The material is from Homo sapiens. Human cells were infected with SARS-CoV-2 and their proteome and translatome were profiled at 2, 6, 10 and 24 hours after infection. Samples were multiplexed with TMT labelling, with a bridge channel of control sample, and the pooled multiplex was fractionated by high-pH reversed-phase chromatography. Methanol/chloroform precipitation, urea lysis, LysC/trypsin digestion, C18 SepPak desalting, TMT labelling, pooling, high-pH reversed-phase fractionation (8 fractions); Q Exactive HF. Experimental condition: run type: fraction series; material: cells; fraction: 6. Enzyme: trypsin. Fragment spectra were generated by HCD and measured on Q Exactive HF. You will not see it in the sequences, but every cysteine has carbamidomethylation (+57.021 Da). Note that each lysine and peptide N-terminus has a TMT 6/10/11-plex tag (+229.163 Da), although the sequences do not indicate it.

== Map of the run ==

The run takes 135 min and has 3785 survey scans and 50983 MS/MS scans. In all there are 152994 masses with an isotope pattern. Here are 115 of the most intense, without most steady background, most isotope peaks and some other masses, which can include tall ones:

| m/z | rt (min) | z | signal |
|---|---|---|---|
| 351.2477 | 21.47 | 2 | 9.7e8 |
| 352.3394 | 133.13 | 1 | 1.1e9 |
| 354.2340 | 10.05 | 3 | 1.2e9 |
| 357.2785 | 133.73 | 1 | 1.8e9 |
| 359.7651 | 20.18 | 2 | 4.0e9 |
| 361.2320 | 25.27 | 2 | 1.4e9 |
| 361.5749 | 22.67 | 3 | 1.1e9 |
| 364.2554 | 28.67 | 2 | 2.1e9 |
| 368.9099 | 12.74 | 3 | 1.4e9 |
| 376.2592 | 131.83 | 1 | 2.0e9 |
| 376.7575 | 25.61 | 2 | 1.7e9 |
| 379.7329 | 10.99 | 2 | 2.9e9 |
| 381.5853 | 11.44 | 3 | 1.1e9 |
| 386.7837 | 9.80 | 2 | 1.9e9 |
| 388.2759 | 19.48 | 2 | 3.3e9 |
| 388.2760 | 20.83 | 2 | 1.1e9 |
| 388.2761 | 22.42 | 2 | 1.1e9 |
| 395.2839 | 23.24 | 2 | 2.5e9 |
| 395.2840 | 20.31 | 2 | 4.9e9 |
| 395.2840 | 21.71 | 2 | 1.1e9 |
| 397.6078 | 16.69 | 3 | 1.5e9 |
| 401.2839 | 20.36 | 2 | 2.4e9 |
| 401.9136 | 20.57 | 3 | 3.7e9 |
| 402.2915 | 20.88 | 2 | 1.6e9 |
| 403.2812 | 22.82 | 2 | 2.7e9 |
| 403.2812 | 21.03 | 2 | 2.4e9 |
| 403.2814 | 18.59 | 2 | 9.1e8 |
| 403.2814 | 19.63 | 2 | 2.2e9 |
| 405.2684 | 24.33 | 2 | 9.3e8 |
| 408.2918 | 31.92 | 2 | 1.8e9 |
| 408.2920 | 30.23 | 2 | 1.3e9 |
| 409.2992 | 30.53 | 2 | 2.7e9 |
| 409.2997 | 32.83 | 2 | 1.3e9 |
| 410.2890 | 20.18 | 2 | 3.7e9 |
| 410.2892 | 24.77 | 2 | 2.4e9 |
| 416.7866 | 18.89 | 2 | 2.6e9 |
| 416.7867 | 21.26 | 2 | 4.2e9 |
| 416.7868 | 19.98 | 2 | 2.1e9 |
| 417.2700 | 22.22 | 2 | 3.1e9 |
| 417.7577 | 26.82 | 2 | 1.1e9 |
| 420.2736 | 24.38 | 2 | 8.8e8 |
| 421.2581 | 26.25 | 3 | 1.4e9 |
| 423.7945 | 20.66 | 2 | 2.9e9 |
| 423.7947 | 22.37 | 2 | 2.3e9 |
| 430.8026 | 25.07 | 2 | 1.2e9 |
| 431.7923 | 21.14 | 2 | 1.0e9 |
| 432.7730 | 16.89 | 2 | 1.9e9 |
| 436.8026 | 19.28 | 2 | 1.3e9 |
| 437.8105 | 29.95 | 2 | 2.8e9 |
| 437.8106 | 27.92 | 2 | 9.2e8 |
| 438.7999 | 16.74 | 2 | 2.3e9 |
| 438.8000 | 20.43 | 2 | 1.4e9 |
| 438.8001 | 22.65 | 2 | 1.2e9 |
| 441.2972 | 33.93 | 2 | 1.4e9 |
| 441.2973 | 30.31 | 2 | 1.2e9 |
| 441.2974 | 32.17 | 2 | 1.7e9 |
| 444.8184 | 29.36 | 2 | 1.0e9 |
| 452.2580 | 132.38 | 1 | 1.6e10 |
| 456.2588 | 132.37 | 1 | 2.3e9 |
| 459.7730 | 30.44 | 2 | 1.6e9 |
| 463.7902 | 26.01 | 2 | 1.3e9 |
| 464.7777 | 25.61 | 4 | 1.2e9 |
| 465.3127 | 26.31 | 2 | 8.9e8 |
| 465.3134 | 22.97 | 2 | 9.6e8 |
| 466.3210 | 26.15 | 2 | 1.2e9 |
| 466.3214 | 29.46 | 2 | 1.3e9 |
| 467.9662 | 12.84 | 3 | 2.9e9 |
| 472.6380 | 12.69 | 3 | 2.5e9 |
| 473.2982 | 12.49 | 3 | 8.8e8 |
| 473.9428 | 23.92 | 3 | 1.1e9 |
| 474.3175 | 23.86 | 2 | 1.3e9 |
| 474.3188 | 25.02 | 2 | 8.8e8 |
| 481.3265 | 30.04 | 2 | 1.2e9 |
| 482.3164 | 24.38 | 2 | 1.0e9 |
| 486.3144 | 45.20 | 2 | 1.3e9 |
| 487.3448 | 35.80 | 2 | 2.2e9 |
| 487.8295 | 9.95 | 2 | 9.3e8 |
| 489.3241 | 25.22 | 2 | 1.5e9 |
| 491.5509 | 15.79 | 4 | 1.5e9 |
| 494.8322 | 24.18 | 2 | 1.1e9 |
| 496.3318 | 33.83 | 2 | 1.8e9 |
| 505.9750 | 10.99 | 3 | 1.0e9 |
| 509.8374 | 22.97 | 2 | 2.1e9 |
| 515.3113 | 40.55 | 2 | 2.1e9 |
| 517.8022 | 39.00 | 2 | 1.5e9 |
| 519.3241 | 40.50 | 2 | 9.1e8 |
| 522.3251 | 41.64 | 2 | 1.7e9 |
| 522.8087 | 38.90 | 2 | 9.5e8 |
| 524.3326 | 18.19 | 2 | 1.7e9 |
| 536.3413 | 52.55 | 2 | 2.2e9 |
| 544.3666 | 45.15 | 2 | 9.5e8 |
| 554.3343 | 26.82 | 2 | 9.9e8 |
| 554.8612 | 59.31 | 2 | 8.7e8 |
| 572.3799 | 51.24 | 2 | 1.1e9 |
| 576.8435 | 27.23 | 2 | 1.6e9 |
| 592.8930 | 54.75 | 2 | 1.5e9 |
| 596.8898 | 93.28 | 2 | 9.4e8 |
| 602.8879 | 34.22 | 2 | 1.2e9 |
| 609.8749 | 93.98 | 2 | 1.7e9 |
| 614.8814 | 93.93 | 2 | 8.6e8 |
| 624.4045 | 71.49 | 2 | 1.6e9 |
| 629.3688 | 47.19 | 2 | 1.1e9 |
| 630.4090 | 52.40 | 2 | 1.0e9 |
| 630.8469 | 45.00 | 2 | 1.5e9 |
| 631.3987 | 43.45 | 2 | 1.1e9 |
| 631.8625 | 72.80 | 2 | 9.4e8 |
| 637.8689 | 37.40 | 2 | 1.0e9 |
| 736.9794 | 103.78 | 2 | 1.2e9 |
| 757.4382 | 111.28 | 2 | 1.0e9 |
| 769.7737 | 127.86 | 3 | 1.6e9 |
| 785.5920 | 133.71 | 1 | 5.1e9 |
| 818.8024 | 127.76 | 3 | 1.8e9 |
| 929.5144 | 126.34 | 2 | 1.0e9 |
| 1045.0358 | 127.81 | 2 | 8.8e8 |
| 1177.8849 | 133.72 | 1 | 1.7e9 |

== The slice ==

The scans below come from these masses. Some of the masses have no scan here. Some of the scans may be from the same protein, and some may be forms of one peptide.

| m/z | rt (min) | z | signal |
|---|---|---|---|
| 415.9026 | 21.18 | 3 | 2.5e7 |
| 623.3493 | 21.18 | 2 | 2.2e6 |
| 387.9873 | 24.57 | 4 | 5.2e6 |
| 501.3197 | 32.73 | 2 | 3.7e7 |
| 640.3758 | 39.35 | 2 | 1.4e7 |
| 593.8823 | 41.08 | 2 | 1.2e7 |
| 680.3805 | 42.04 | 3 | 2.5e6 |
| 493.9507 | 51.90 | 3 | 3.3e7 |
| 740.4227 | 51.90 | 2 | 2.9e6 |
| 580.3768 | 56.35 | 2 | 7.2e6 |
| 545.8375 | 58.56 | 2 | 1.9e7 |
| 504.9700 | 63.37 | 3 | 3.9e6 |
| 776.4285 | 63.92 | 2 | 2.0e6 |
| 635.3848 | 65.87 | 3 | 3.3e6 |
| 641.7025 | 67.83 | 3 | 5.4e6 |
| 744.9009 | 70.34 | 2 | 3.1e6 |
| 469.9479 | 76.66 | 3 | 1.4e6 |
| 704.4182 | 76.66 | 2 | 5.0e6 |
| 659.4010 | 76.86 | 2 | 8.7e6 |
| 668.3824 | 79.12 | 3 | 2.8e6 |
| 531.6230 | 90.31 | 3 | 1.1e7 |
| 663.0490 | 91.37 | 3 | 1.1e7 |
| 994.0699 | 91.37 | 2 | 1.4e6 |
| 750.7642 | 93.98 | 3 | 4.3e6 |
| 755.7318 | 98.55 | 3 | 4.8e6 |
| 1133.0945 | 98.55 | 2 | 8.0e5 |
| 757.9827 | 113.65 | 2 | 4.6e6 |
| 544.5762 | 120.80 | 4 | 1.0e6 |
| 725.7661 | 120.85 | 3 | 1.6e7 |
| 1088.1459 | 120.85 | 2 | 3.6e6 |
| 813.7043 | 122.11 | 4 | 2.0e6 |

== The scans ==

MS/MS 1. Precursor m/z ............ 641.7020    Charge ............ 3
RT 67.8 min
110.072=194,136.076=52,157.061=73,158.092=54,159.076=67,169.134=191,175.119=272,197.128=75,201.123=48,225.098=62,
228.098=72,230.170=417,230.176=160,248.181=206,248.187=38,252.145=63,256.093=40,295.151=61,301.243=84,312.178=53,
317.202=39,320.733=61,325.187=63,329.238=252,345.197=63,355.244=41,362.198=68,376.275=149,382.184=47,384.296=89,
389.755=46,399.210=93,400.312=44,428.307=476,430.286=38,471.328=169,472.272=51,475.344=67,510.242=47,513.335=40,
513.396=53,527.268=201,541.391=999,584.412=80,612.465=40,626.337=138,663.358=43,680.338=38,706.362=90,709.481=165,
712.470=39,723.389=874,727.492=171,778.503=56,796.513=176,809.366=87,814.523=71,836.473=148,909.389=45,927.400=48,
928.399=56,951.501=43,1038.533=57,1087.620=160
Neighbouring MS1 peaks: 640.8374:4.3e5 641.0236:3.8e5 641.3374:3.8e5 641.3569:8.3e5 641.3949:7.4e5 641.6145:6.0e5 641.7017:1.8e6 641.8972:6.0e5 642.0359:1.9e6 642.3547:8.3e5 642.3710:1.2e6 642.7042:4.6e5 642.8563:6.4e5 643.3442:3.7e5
Peak labels: y1 +R 175.119, y2 +H 312.178, y3 +S 399.210, y4 +Q 527.268, y5 +V 626.337, y6 +P 723.389, y6 2+ 362.198, y7 +I 836.473, y8 +D 951.501, y9 +S 1038.533, b1 +V 329.238, b2 +V 428.307, b3 +L 541.391, b5 +VS 727.492, b6 +S 814.523, b9 +ASD 1087.620, y1-NH3 158.092, y2-NH3 295.151, y3-NH3 382.184, y4-NH3 510.242, y6-NH3 706.362, b5-H2O 709.481, b6-H2O 796.513, a1 301.243, a2 400.312, a3 513.396, internal-SA 159.076, internal-PV-CO 169.134, internal-PV 197.128, internal-SH 225.098, internal-PVQ 325.187, H immonium 110.072, intact tag 230.170
Peptide call: VVLVSSASDIPVQSHR (firm)
From: Utrophin (UTRN, P46939)

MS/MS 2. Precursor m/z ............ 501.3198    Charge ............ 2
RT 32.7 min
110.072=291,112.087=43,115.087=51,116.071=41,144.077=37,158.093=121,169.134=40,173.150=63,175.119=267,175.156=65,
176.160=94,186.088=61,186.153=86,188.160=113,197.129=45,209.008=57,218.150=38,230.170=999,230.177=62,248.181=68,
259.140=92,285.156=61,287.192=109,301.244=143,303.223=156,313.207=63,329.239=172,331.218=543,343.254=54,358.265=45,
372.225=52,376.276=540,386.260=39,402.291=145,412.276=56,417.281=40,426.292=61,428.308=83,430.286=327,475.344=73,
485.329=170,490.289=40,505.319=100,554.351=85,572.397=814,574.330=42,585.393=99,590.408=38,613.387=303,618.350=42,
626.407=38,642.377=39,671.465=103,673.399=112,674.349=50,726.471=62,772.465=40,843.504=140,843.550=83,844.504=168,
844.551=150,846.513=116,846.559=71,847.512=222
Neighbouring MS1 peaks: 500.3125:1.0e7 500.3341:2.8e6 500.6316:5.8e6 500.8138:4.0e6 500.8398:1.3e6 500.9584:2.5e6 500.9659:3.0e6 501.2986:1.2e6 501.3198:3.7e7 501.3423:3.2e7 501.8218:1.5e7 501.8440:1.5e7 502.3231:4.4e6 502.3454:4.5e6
Peak labels: y1 +R 175.119, y5 574.330, y6 +V 673.399, b1 +V 329.239, b2 +V 428.308, b3 +G 485.329, b4 +Q 613.387, b5 +L 726.471, y1-NH3 158.093, y2-NH3 259.140, y3-NH3 372.225, a1 301.244, a4 585.393, R-NH3 immonium 112.087, intact tag 230.170
Peptide call: VVGQLTR (firm)
From: PRKC apoptosis WT1 regulator protein (PAWR, Q96IZ0)

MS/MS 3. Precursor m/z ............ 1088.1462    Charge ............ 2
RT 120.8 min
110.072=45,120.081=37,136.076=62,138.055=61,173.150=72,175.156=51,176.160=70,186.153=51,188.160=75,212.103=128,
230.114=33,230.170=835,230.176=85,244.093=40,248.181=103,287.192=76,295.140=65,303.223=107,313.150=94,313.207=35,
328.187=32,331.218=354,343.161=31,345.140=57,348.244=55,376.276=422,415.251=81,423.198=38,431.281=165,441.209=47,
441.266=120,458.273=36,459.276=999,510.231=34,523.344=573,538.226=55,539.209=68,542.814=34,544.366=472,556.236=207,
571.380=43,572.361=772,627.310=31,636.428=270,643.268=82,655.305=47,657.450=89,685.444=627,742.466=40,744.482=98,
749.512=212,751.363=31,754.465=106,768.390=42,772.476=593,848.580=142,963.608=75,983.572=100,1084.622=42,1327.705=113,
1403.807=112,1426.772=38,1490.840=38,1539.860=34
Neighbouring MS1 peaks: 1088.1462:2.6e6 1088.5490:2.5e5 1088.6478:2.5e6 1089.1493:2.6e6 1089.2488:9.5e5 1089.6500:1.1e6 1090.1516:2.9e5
Peak labels: y1 +K 376.276, y2 +F 523.344, y3 +I 636.428, y4 +L 749.512, y5 +V 848.580, y6 +D 963.608, y10 1403.807, y11 +S 1490.840, b1 +T 331.218, b2 +Q 459.276, b3 +I 572.361, b4 +L 685.444, b5 +S 772.476, b7 +PN 983.572, b8 +T 1084.622, b10 +QD 1327.705, b11 +V 1426.772, b12 +L 1539.860, b2-H2O 441.266, b5-H2O 754.465, a1 303.223, a2 431.281, a3 544.366, a4 657.450, a5 744.482, internal-PN 212.103, internal-TQ 230.114, internal-QD 244.093, internal-PNT-H2O 295.140, internal-PNT 313.150, internal-DVL 328.187, internal-QDV 343.161, internal-TQD 345.140, internal-PNTQ 441.209, internal-PNTQD 556.236, internal-PNTQDV 655.305, F immonium 120.081, intact tag 230.170
Peptide call: TQILSPNTQDVLIFK (firm)
From: N-acetylgalactosamine kinase (GALK2, Q01415)

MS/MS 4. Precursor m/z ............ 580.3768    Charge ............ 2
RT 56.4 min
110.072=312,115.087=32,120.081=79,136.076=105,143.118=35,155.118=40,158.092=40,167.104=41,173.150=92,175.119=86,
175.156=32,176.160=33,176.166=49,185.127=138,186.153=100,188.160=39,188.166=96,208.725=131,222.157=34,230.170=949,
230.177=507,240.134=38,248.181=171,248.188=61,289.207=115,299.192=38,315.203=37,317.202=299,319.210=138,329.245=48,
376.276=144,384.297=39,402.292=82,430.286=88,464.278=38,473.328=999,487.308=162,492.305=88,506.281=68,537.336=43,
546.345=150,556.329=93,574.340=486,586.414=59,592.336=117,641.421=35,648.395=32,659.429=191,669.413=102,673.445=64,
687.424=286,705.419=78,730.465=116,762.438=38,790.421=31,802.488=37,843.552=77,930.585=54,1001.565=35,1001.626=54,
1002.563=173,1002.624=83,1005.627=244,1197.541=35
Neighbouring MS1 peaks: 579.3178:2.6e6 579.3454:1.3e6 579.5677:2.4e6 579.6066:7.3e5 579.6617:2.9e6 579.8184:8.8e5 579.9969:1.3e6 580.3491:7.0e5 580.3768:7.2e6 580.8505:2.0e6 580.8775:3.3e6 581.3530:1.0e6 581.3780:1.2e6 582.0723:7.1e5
Peak labels: y1 +K 376.276, y2 +P 473.328, y3 +L 586.414, y4 +S 673.445, y5 +G 730.465, y6 +L 843.552, b1 +S 317.202, b2 +L 430.286, b3 +G 487.308, b4 +S 574.340, b5 +L 687.424, b4-H2O 556.329, b5-H2O 669.413, a1 289.207, a2 402.292, a4 546.345, a5 659.429, intact tag 230.170
Peptide call: SLGSLPK (firm)
From: Elongin-A (ELOA, Q14241)

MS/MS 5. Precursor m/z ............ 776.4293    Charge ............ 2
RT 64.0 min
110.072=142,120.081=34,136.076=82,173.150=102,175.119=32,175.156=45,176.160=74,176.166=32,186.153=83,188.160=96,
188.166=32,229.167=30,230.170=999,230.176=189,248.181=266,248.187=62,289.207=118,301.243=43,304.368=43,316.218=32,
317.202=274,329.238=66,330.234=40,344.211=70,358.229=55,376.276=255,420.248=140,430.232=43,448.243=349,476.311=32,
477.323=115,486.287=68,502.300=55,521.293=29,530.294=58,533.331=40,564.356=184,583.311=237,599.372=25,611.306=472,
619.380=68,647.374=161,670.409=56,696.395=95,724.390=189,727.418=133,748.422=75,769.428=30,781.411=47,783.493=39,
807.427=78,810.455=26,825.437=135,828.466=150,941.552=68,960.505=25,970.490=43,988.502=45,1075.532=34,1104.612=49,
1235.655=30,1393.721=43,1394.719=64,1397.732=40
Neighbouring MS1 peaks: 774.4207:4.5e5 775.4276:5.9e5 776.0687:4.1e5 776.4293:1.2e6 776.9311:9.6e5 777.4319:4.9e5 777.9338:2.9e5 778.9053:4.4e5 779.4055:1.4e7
Peak labels: y1 +K 376.276, y2 +T 477.323, y3 +S 564.356, y4 +Y 727.418, y5 +T 828.466, y6 +I 941.552, y7 +Y 1104.612, y8 +M 1235.655, b1 +S 317.202, b2 +M 448.243, b3 +Y 611.306, b4 +I 724.390, b5 +T 825.437, b6 +Y 988.502, b7 +S 1075.532, y5-H2O 810.455, b2-H2O 430.232, b5-H2O 807.427, b6-H2O 970.490, a1 289.207, a2 420.248, a3 583.311, a4 696.395, a6 960.505, Y immonium 136.076, intact tag 230.170
Peptide call: SMYITYSTK (firm)
From: Thiamine transporter 2 (SLC19A3, Q9BZV2)

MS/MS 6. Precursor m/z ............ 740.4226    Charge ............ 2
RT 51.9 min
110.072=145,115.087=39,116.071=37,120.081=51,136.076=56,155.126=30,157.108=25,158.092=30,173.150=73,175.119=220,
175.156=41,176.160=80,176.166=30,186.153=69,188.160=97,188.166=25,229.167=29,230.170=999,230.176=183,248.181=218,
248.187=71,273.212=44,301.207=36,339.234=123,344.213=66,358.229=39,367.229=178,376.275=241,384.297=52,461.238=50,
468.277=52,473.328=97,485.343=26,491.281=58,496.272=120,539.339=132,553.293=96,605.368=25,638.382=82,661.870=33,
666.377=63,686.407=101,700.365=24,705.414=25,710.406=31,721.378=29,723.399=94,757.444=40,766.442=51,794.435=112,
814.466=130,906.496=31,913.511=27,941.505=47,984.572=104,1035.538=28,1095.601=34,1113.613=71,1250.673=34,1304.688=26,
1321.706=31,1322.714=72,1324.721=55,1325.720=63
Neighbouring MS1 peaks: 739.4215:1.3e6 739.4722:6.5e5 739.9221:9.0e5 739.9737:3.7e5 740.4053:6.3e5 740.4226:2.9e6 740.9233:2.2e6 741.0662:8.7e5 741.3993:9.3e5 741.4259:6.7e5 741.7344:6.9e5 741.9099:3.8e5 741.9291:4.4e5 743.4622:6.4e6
Peak labels: y1 +K 376.275, y2 +Y 539.339, y3 +F 686.407, y4 +A 757.444, y5 +G 814.466, y7 +GL 984.572, y8 +E 1113.613, b1 +H 367.229, b2 +E 496.272, b3 +G 553.293, b4 +L 666.377, b5 +G 723.399, b6 +A 794.435, b7 +F 941.505, y8-H2O 1095.601, a1 339.234, a2 468.277, a4 638.382, a6 766.442, a7 913.511, H immonium 110.072, F immonium 120.081, Y immonium 136.076, intact tag 230.170
Peptide call: HEGLGAFYK (firm)
From: Mitochondrial adenyl nucleotide antiporter SLC25A24 (SLC25A24, Q6NUK1)

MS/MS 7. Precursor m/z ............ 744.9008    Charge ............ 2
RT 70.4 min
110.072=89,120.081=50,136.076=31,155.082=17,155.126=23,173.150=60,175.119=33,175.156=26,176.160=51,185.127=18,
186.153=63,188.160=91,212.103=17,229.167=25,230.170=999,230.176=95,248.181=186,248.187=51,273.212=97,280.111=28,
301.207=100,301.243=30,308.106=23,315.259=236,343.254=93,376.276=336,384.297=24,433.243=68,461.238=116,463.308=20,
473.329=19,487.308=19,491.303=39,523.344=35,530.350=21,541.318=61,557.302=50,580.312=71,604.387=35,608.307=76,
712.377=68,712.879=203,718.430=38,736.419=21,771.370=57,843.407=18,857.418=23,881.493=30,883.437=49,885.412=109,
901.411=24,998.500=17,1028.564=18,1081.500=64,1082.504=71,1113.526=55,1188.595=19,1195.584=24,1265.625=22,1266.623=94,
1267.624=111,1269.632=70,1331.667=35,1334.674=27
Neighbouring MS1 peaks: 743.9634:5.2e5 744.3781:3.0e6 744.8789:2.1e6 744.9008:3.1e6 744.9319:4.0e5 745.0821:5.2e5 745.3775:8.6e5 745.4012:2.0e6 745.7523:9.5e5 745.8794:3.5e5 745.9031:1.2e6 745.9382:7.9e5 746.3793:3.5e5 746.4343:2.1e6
Peak labels: y1 +K 376.276, y2 +D 491.303, y3 +L 604.387, y4 +N 718.430, y5 +Y 881.493, y6 +F 1028.564, y7 +C 1188.595, b1 +A 301.207, b2 +C 461.238, b3 +F 608.307, b4 +Y 771.370, b5 +N 885.412, b6 +L 998.500, b7 +D 1113.526, a1 273.212, a2 433.243, a3 580.312, a5 857.418, F immonium 120.081, Y immonium 136.076, intact tag 230.170
Peptide call: ACFYNLDK (firm)
From: Splicing factor 45 (RBM17, Q96I25)

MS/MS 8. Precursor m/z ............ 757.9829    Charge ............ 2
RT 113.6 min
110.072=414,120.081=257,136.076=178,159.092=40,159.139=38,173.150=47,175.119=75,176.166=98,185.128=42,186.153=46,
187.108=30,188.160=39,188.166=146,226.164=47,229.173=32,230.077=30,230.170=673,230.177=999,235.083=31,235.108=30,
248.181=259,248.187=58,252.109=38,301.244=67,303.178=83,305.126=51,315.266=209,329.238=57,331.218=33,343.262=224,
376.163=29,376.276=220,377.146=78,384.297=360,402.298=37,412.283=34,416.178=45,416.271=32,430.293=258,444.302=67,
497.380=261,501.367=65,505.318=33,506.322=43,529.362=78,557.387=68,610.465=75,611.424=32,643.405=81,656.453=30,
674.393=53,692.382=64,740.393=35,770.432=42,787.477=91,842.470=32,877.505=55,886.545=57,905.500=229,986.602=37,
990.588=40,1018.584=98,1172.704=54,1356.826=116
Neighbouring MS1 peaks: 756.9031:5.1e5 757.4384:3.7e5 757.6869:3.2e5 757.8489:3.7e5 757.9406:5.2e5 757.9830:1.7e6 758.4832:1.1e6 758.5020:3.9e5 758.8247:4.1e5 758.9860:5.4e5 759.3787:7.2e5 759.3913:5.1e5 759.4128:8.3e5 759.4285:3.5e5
Peak labels: nothing assigned
Peptide call: no confident match

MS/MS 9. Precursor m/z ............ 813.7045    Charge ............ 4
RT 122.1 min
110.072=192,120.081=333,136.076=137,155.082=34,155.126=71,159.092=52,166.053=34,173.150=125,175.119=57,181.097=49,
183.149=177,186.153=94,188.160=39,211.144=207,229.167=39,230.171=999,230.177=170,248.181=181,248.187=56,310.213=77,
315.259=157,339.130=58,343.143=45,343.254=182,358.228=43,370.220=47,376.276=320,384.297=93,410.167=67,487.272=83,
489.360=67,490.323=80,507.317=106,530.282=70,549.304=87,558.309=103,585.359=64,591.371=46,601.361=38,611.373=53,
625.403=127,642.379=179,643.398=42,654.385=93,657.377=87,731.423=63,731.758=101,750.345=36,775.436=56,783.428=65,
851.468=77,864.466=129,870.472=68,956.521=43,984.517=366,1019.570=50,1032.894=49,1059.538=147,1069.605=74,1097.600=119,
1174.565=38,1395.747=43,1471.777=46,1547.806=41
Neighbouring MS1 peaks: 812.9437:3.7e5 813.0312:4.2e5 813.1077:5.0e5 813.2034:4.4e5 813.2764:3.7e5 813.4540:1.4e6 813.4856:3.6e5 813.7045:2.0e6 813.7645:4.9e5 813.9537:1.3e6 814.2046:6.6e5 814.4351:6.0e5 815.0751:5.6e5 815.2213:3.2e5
Peak labels: y1 +K 376.276, y2 +M 507.317, y3 +F 654.385, y4 +E 783.428, y6 +FE 1059.538, y7 +D 1174.565, y10 2+ +GKL 851.468, b1 +I 343.254, b2 +F 490.323, b3 +T 591.371, b6 +TGD 864.466, b10 2+ 775.436, b14 3+ 731.423, a1 315.259, internal-DGKL 643.398, F immonium 120.081, intact tag 230.171, b14 3+ 13C 731.758
Peptide call: IFTTGDVNKDGKLDFEEFMK picked at isotope +1 (firm)
From: Mitochondrial adenyl nucleotide antiporter SLC25A24 (SLC25A24, Q6NUK1)

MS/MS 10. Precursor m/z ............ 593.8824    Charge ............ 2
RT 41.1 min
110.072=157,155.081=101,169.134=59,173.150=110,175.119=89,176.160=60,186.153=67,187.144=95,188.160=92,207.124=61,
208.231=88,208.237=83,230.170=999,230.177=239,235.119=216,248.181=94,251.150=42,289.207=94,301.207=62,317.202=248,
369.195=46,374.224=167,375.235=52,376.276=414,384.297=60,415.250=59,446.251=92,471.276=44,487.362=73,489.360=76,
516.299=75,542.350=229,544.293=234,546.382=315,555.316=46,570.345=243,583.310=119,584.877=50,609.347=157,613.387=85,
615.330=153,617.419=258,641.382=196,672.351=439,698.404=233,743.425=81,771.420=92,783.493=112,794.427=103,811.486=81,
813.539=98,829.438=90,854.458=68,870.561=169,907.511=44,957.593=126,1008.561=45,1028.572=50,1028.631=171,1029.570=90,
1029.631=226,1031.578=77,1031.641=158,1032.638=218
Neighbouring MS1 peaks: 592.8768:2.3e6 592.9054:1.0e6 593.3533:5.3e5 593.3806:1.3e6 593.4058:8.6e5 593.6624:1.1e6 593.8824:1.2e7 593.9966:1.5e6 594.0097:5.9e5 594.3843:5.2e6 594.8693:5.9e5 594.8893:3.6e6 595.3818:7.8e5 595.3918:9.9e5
Peak labels: y1 +K 376.276, y2 +I 489.360, y3 +G 546.382, y4 +A 617.419, y6 +PV 813.539, y7 +G 870.561, b1 +S 317.202, b2 +G 374.224, b3 +P 471.276, b4 +V 570.345, b5 +A 641.382, b6 +G 698.404, b7 +I 811.486, a1 289.207, a4 542.350, a5 613.387, a7 783.493, precursor-H2O 2+ 584.877, intact tag 230.170
Peptide call: SGPVAGIK (firm)
From: Utrophin (UTRN, P46939)

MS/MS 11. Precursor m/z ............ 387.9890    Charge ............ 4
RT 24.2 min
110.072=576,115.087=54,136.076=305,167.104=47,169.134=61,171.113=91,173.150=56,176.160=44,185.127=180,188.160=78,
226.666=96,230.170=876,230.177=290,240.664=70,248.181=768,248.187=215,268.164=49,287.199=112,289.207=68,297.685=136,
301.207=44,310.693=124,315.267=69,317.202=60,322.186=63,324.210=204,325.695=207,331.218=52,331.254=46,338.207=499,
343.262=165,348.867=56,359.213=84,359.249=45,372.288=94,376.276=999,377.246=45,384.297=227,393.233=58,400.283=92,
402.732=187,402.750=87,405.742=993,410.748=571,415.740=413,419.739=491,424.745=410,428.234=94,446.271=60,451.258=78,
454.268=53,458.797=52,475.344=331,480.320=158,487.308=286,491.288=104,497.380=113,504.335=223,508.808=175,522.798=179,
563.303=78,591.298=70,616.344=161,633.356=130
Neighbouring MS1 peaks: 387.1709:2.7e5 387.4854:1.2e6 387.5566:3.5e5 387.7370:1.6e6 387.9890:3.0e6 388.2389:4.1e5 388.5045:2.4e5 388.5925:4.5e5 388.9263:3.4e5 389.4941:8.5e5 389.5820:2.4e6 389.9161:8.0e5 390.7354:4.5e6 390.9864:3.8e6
Peak labels: y1 +K 376.276, y2 +Q 504.335, b1 +Y 393.233, b3 2+ +TR 325.695, b5 2+ +PT 424.745, y1-NH3 359.249, y2-NH3 487.308, b3-NH3 633.356, b5-H2O 2+ 415.740, Y immonium 136.076, intact tag 230.170
Peptide call: YTRPTPVQK picked at isotope +1 (firm)
From: ATP-dependent RNA helicase DDX3X (DDX3X, O00571) (or a close relative)

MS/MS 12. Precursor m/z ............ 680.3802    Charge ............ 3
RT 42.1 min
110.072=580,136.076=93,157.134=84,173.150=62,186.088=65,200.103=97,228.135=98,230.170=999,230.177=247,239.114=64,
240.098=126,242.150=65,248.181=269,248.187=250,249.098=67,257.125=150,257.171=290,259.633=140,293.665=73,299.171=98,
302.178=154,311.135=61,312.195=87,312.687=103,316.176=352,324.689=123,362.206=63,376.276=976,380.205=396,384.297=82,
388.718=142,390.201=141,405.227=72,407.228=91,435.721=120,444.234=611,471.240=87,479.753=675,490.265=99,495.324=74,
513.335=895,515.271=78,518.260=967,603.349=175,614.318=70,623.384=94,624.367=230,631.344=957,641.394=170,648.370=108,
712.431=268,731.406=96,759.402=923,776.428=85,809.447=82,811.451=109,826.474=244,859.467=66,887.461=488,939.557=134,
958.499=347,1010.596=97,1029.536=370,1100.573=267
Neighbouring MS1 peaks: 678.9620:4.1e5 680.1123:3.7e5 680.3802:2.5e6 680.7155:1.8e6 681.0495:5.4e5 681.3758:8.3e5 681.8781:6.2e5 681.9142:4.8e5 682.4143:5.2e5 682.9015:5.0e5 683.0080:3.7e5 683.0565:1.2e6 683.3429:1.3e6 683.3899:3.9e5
Peak labels: y1 +K 376.276, y2 +H 513.335, y2 2+ 257.171, y3 +Q 641.394, y4 +A 712.431, y5 +N 826.474, y6 +L 939.557, y7 +A 1010.596, b1 +C 390.201, b2 +Q 518.260, b3 +L 631.344, b4 +Q 759.402, b5 +Q 887.461, b6 +A 958.499, b7 +A 1029.536, b8 +A 1100.573, y2-H2O 495.324, y3-H2O 623.384, y3-NH3 624.367, y3-NH3 2+ 312.687, y5-NH3 809.447, y5-NH3 2+ 405.227, b3-NH3 614.318, a1 362.206, a2 490.265, a3 603.349, a4 731.406, a5 859.467, internal-NA 186.088, internal-QA 200.103, internal-LN 228.135, internal-QL 242.150, internal-QQ 257.125, internal-ALN 299.171, H immonium 110.072, intact tag 230.170
Peptide call: CQLQQAAALNAQHK (firm)
From: Splicing factor ESS-2 homolog (ESS2, Q96DF8)

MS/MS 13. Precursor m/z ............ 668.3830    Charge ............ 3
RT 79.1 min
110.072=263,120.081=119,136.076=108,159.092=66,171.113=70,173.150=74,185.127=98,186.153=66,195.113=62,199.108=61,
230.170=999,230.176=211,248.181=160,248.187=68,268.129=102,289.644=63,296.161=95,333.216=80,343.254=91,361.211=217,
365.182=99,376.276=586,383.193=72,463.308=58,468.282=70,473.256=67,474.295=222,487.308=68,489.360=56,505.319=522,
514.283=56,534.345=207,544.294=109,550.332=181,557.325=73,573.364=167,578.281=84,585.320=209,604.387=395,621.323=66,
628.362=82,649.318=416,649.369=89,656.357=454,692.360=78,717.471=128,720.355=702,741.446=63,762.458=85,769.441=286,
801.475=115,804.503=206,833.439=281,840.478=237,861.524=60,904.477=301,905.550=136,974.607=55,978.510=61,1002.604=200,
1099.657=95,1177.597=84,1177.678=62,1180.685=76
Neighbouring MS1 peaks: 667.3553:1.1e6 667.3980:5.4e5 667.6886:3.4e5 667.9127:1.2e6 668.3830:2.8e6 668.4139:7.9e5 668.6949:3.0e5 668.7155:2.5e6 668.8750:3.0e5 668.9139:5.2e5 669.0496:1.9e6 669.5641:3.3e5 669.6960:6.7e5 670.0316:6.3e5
Peak labels: y1 +K 376.276, y2 +E 505.319, y3 +V 604.387, y4 +L 717.471, y5 +S 804.503, y6 +T 905.550, y7 +P 1002.604, y8 +P 1099.657, y8 2+ 550.332, b4 578.281, b5 +A 649.318, b6 +A 720.355, b7 +I 833.439, b8 +A 904.477, y2-H2O 487.308, b4-CH4SO 514.283, b5-CH4SO 585.320, b6-CH4SO 656.357, b7-CH4SO 769.441, b8-CH4SO 840.478, a5 621.323, a6 692.360, internal-PPT 296.161, internal-PPTS 383.193, intact tag 230.170
Peptide call: SM[Oxidation]GGAAIAPPTSLVEK (firm)
From: Splicing factor 45 (RBM17, Q96I25)

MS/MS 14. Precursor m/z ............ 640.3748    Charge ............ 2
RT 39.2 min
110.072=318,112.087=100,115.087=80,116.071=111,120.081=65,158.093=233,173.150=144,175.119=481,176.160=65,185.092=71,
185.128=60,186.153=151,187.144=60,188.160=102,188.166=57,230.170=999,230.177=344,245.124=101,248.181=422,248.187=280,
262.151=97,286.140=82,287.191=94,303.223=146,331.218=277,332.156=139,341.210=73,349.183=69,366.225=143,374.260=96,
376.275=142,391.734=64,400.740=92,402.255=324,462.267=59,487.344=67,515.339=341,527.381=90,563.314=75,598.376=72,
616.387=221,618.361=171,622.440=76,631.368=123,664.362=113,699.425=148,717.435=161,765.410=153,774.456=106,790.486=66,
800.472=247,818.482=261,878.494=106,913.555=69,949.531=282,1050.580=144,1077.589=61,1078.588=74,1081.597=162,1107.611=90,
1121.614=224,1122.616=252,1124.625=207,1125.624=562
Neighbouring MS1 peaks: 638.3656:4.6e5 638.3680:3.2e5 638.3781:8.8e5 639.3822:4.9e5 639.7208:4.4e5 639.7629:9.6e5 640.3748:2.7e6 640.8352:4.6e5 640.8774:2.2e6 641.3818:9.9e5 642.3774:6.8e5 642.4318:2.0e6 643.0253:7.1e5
Peak labels: y1 +R 175.119, y2 +S 262.151, y3 +S 349.183, y4 +I 462.267, y5 +T 563.314, y6 +T 664.362, y7 +T 765.410, y8 +L 878.494, y9 +A 949.531, b1 +T 331.218, b2 +A 402.255, b3 +L 515.339, b4 +T 616.387, b5 +T 717.435, b6 +T 818.482, y1-NH3 158.093, y2-NH3 245.124, y3-NH3 332.156, b4-H2O 598.376, b5-H2O 699.425, b6-H2O 800.472, b7-H2O 913.555, a1 303.223, a2 374.260, a3 487.344, a6 790.486, precursor-H2O 2+ 631.368, internal-AL 185.128, R-NH3 immonium 112.087, intact tag 230.170
Peptide call: TALTTTISSR (firm)
From: Methylthioribose-1-phosphate isomerase (MRI1, Q9BV20)

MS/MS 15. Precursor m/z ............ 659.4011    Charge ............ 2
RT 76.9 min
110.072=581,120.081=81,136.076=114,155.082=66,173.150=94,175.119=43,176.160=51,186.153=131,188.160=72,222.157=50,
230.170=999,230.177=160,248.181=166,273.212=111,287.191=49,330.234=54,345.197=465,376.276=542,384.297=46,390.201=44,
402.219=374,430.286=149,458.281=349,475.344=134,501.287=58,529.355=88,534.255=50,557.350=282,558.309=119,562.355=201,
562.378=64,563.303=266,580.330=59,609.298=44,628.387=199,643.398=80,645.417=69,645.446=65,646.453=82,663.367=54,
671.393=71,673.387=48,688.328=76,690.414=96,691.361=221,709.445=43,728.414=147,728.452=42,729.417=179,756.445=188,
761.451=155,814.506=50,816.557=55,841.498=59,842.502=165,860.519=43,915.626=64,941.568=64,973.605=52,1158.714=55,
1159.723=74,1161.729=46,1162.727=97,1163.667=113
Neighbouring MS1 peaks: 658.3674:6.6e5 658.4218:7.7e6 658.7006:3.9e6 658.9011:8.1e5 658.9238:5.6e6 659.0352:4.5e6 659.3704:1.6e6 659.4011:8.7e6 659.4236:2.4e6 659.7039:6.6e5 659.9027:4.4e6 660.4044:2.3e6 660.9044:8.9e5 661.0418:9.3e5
Peak labels: y1 +K 376.276, y2 +W 562.355, y3 +Q 690.414, y4 +A 761.451, y5 +V 860.519, y6 +L 973.605, b1 +D 345.197, b2 +L 458.281, b3 +V 557.350, b4 +A 628.387, b5 +Q 756.445, y3-NH3 673.387, a2 430.286, a3 529.355, a5 728.452, intact tag 230.170
Peptide call: DLVAQWK (firm)
From: Elongin-A (ELOA, Q14241)
Probable second peptide in the scan: GDVGLGLVK (2+), giving b2 402.219, y2 475.344, b3 501.287, b4 558.309, y4 645.446, b5 671.393, b6 728.414, b7 841.498

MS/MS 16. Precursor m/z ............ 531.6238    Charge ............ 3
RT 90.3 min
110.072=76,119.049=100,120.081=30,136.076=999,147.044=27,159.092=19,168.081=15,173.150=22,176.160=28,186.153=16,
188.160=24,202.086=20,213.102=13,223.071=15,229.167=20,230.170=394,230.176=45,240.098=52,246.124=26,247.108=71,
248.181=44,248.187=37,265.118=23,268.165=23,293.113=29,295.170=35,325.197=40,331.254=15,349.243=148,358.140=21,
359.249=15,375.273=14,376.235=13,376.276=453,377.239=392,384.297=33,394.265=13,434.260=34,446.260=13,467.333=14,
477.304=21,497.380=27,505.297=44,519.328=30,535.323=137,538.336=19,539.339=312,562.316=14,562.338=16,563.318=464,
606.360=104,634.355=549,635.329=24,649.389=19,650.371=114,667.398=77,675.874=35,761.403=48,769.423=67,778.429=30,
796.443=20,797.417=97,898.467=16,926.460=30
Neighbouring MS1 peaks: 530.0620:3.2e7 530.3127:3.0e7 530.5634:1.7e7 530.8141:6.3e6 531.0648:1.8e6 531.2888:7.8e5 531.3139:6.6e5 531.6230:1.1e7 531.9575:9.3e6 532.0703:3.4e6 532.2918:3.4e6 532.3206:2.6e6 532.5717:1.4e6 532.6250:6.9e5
Peak labels: y1 +K 376.276, y2 +Y 539.339, y3 +Q 667.398, y4 +E 796.443, b1 +F 377.239, b2 +W 563.318, b3 +A 634.355, b4 +Y 797.417, b5 +E 926.460, y1-NH3 359.249, y3-H2O 649.389, y3-NH3 650.371, y4-H2O 778.429, a1 349.243, a2 535.323, a3 606.360, a4 769.423, a5 898.467, internal-YE-CO 265.118, internal-YE 293.113, F immonium 120.081, Y immonium 136.076, W immonium 159.092, intact tag 230.170
Peptide call: FWAYEQYK (firm)
From: Mitochondrial adenyl nucleotide antiporter SLC25A24 (SLC25A24, Q6NUK1)

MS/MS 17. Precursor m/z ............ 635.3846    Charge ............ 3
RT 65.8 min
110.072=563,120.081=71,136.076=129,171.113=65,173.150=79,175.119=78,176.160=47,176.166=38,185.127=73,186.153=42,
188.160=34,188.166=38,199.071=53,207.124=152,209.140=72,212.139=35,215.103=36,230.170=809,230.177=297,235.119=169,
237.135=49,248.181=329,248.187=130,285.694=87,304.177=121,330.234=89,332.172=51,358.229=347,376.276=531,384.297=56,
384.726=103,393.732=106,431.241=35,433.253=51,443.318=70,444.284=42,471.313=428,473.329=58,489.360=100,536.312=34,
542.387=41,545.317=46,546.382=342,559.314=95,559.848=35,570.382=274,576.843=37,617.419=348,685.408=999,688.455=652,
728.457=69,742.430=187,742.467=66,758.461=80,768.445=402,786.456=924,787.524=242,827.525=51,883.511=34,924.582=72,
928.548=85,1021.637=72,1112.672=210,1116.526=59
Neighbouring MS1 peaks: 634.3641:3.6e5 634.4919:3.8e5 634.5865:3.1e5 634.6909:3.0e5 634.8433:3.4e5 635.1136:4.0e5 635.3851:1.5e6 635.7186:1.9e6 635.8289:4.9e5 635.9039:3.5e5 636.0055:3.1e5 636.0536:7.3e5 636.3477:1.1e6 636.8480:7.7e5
Peak labels: y1 +K 376.276, y2 +L 489.360, y3 +G 546.382, y4 +A 617.419, y5 +A 688.455, y6 +V 787.524, y7 +H 924.582, y8 +P 1021.637, y9 2+ +P 559.848, b1 +Q 358.229, b2 +I 471.313, b3 +V 570.382, b4 +D 685.408, b5 +T 786.456, b6 +P 883.511, b8 2+ +PH 559.314, b5-H2O 768.445, a1 330.234, a2 443.318, a3 542.387, a5 758.461, internal-VA 171.113, internal-PH-CO 207.124, internal-HV-CO 209.140, internal-VD 215.103, internal-PH 235.119, internal-HV 237.135, internal-PPH 332.172, internal-PPHV 431.241, H immonium 110.072, intact tag 230.170
Peptide call: QIVDTPPHVAAGLK (firm)
From: Splicing factor 45 (RBM17, Q96I25)

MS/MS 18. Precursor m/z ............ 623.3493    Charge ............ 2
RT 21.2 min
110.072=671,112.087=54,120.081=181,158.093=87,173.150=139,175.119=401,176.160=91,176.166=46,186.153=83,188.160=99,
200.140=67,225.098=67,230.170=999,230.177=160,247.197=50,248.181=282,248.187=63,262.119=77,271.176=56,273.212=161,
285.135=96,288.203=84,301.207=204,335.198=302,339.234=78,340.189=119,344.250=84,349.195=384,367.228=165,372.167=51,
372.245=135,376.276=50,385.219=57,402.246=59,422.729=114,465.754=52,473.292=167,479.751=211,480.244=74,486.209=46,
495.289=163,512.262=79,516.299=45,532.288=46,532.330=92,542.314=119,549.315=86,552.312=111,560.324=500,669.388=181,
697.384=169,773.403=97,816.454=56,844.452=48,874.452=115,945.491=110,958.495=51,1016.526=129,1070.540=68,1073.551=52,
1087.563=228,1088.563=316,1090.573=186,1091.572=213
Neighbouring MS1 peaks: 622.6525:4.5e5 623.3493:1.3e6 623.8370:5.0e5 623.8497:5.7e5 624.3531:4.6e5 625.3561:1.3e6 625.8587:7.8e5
Peak labels: y1 +R 175.119, y2 +I 288.203, y3 +N 402.246, y4 +F 549.315, y6 +SH 773.403, y7 +T 874.452, y8 +A 945.491, b1 +A 301.207, b2 +A 372.245, b3 +T 473.292, b4 +S 560.324, b5 +H 697.384, b5 2+ 349.195, b6 +F 844.452, b6 2+ 422.729, b7 +N 958.495, b7 2+ 479.751, y1-NH3 158.093, y2-NH3 271.176, y3-NH3 385.219, y4-NH3 532.288, b4-H2O 542.314, b5-H2O 2+ 340.189, a1 273.212, a2 344.250, a4 532.330, a5 669.388, a6 816.454, internal-SH 225.098, internal-FN 262.119, internal-HF 285.135, internal-SHF 372.167, internal-SHFN 486.209, internal-HFNI 512.262, H immonium 110.072, R-NH3 immonium 112.087, F immonium 120.081, intact tag 230.170
Peptide call: AATSHFNIR (firm)
From: N-acetylgalactosamine kinase (GALK2, Q01415)

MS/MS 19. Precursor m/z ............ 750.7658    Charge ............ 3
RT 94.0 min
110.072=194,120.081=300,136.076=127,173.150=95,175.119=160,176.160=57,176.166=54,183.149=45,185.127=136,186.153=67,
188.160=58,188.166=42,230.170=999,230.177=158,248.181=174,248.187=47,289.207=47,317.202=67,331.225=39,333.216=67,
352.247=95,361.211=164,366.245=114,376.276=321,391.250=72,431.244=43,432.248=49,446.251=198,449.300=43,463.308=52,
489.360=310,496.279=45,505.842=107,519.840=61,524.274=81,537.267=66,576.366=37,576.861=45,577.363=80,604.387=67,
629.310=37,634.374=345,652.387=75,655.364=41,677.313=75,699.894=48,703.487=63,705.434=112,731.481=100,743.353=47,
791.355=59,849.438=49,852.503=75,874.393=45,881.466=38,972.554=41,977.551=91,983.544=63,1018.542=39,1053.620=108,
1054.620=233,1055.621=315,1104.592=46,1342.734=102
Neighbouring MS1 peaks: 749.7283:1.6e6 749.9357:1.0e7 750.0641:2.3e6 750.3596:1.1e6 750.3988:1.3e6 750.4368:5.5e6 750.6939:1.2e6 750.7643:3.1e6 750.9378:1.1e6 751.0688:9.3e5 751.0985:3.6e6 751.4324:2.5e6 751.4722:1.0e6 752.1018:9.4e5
Peak labels: y1 +K 376.276, y2 +L 489.360, y3 +D 604.387, y4 +T 705.434, y5 +F 852.503, y6 +M 983.544, b1 +S 317.202, b3 +GK 731.481, b3 2+ 366.245, b6 2+ +PPI 519.840, b7 2+ +N 576.861, b8 2+ +D 634.374, b9 2+ +M 699.894, b12 2+ +FTD 881.466, a1 289.207, a3 703.487, internal-PPIND 537.267, F immonium 120.081, intact tag 230.170
Peptide call: SGKPPINDMFTDLK (firm)
From: Utrophin (UTRN, P46939)

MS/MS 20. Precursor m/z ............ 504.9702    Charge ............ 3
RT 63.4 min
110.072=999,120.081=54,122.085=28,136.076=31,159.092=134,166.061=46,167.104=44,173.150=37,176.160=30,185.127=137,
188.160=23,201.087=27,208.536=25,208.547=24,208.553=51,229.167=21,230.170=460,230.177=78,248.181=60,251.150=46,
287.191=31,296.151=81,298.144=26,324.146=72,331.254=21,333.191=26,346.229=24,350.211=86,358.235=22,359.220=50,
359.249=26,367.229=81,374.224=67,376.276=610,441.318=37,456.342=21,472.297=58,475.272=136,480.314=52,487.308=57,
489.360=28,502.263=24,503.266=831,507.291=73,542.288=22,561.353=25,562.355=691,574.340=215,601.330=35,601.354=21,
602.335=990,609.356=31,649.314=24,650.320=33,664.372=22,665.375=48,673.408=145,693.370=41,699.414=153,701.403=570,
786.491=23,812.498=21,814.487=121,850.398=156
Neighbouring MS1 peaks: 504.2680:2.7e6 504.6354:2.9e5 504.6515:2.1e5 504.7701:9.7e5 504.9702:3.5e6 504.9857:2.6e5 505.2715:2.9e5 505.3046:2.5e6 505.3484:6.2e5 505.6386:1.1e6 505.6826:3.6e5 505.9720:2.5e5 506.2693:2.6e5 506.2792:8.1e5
Peak labels: y1 +K 376.276, y2 +W 562.355, y3 +H 699.414, y3 2+ 350.211, y4 +I 812.498, b1 +G 287.191, b2 +S 374.224, b3 +E 503.266, b4 +V 602.335, b5 +V 701.403, b6 +I 814.487, y1-NH3 359.249, a2 346.229, a3 475.272, a4 574.340, a5 673.408, a6 786.491, internal-IH 251.150, internal-HW-CO 296.151, internal-HW 324.146, H immonium 110.072, W immonium 159.092, intact tag 230.170
Peptide call: GSEVVIHWK (firm)
From: HERV-H LTR-associating protein 2 (HHLA2, Q9UM44)

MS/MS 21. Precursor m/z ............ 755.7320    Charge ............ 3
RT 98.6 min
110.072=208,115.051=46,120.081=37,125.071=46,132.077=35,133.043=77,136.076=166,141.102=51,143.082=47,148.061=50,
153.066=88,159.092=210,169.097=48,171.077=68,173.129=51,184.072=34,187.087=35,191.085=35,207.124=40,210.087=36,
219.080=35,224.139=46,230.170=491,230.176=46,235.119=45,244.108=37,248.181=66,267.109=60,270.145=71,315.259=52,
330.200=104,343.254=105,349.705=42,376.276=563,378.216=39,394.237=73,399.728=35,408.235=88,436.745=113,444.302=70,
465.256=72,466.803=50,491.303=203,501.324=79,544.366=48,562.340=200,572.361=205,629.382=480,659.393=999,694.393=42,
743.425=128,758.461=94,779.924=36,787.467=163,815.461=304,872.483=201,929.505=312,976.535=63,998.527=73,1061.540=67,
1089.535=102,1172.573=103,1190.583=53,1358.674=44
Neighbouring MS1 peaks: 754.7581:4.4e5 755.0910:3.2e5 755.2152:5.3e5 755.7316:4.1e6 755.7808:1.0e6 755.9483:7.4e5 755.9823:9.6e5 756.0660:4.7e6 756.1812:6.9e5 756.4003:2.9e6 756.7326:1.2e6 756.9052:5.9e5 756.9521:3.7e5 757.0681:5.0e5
Peak labels: y1 +K 376.276, y2 +D 491.303, y3 +A 562.340, y4 +P 659.393, y4 2+ 330.200, y5 +V 758.461, y7 +SM 976.535, b1 +L 343.254, b2 +T 444.302, b3 +G 501.324, b4 +A 572.361, b5 +G 629.382, b6 +W 815.461, b7 +G 872.483, b8 +G 929.505, b9 +C 1089.535, b10 +T 1190.583, y6-NH3 2+ 436.745, b10-H2O 1172.573, b12-H2O 1358.674, a1 315.259, a4 544.366, a6 787.467, a9 1061.540, internal-GG 115.051, internal-PA-CO 141.102, internal-PA 169.097, internal-SM-CO 191.085, internal-SM 219.080, internal-GW 244.108, C(cam) immonium 133.043, W immonium 159.092, intact tag 230.170
Peptide call: LTGAGWGGCTVSMVPADK (firm)
From: N-acetylgalactosamine kinase (GALK2, Q01415)

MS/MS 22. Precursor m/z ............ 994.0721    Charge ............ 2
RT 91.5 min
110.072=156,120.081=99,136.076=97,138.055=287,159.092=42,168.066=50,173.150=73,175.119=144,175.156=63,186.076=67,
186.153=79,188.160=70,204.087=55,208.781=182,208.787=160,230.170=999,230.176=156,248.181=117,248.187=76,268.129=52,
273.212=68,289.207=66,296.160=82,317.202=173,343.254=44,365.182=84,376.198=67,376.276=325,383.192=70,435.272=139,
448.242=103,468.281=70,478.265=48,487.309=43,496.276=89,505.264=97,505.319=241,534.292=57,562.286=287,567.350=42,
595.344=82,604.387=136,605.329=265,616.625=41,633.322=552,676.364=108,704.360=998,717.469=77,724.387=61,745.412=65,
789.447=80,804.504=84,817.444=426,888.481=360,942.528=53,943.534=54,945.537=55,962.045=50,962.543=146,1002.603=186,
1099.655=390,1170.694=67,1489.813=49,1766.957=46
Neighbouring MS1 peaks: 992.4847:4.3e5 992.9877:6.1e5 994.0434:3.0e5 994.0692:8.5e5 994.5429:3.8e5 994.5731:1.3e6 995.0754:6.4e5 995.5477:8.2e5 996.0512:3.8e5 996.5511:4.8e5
Relative to scan 13, the neutral mass is about 16.00 Da lighter. The peaks in common include that scan's y1, y2, y3, y4, y5, y7 and y8. Moved by the same mass: that scan's b4 to 562.286, b5 to 633.322, b6 to 704.360, b7 to 817.444, b8 to 888.481.
Peak labels: y1 +K 376.276, y2 +E 505.319, y3 +V 604.387, y4 +L 717.469, y5 +S 804.504, y7 +PT 1002.603, y8 +P 1099.655, y9 +A 1170.694, b1 +S 317.202, b2 +M 448.242, b3 +G 505.264, b4 +G 562.286, b5 +A 633.322, b6 +A 704.360, b7 +I 817.444, b8 +A 888.481, y2-H2O 487.309, a1 289.207, a4 534.292, a5 605.329, a6 676.364, a7 789.447, internal-PPT 296.160, internal-PPTS 383.192, internal-PPTSL 496.276, internal-PPTSLV 595.344, intact tag 230.170
Peptide call: SMGGAAIAPPTSLVEK (firm)
From: Splicing factor 45 (RBM17, Q96I25)

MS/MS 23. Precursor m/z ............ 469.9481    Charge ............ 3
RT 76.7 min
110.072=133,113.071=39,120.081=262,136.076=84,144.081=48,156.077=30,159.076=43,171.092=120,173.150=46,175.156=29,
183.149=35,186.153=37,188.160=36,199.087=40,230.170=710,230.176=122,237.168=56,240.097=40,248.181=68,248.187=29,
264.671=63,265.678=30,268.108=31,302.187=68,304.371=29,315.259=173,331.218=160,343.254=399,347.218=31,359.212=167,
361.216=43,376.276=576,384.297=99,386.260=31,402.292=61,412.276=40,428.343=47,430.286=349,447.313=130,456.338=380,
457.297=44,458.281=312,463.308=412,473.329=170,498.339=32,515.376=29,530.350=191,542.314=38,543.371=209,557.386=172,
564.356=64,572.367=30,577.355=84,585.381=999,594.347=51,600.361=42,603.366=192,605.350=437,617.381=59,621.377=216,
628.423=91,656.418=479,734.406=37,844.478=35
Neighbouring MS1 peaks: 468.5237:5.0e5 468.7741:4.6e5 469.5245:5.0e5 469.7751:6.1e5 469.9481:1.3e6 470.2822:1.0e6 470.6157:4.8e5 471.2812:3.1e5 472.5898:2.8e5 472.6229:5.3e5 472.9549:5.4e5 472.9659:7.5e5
Peak labels: y1 +K 376.276, y2 +S 463.308, y3 +T 564.356, y4 +G 621.377, b1 +L 343.254, b2 +L 456.338, b3 +E 585.381, b4 +A 656.418, b6 +MG 844.478, y4-H2O 603.366, y4-H2O 2+ 302.187, y5-H2O 734.406, a1 315.259, a2 428.343, a3 557.386, a4 628.423, internal-GT 159.076, intact tag 230.170
Peptide call: LLEAMGTSK (firm)
From: Protein FAM32A (FAM32A, Q9Y421)

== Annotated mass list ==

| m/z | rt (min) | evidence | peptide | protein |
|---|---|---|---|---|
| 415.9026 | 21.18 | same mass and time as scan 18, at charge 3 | AATSHFNIR | GALK2 |
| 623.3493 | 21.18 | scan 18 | AATSHFNIR | GALK2 |
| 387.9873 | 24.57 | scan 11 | YTRPTPVQK picked at isotope +1 | DDX3X (or a close relative) |
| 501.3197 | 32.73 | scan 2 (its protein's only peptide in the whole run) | VVGQLTR | PAWR (rests on one peptide) |
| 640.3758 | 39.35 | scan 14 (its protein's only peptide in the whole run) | TALTTTISSR | MRI1 (rests on one peptide) |
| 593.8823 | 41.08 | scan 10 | SGPVAGIK | UTRN |
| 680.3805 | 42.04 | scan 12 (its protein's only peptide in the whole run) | CQLQQAAALNAQHK | ESS2 (rests on one peptide) |
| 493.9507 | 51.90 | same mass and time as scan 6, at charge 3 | HEGLGAFYK | SLC25A24 |
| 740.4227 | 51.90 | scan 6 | HEGLGAFYK | SLC25A24 |
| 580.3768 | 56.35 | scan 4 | SLGSLPK | ELOA |
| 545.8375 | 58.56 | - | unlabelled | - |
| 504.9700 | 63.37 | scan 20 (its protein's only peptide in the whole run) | GSEVVIHWK | HHLA2 (rests on one peptide) |
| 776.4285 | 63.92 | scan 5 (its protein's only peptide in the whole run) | SMYITYSTK | SLC19A3 (rests on one peptide) |
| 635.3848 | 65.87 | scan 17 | QIVDTPPHVAAGLK | RBM17 |
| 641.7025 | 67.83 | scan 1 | VVLVSSASDIPVQSHR | UTRN |
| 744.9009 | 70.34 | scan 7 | ACFYNLDK | RBM17 |
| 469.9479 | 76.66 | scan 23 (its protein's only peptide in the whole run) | LLEAMGTSK | FAM32A (rests on one peptide) |
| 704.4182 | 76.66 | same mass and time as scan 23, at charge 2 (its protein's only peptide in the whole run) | LLEAMGTSK | FAM32A (rests on one peptide) |
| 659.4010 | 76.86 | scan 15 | DLVAQWK | ELOA |
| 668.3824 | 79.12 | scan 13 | SM[Oxidation]GGAAIAPPTSLVEK | RBM17 |
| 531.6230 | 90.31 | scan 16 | FWAYEQYK | SLC25A24 |
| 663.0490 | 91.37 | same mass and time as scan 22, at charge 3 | SMGGAAIAPPTSLVEK | RBM17 |
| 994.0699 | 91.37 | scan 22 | SMGGAAIAPPTSLVEK | RBM17 |
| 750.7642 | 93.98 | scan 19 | SGKPPINDMFTDLK | UTRN |
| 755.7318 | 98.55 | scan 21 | LTGAGWGGCTVSMVPADK | GALK2 |
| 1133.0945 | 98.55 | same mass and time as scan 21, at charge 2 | LTGAGWGGCTVSMVPADK | GALK2 |
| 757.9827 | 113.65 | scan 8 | unlabelled | - |
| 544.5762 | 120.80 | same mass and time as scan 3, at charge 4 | TQILSPNTQDVLIFK | GALK2 |
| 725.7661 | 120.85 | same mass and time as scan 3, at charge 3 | TQILSPNTQDVLIFK | GALK2 |
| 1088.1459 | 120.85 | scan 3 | TQILSPNTQDVLIFK | GALK2 |
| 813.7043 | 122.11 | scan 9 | IFTTGDVNKDGKLDFEEFMK picked at isotope +1 | SLC25A24 |

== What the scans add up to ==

- Scans 1, 10 and 19: 3 peptides of Utrophin (UTRN, P46939). These scans cover residues 48-61, 1085-1092 and 2206-2221 of its 3433 residues.
- Scans 3, 18 and 21: 3 peptides of N-acetylgalactosamine kinase (GALK2, Q01415). These scans cover residues 235-243, 313-327 and 399-416 of its 458 residues.
- Scans 4 and 15: 2 peptides of Elongin-A (ELOA, Q14241). These scans cover residues 67-73 and 384-390 of its 772 residues.
- Scans 6, 9 and 16: 3 peptides of Mitochondrial adenyl nucleotide antiporter SLC25A24 (SLC25A24, Q6NUK1). These scans cover residues 63-82, 269-276 and 337-345 of its 477 residues.
- Scans 7, 13, 17 and 22: 3 peptides of Splicing factor 45 (RBM17, Q96I25). These scans cover residues 67-80, 169-184 and 384-391 of its 401 residues.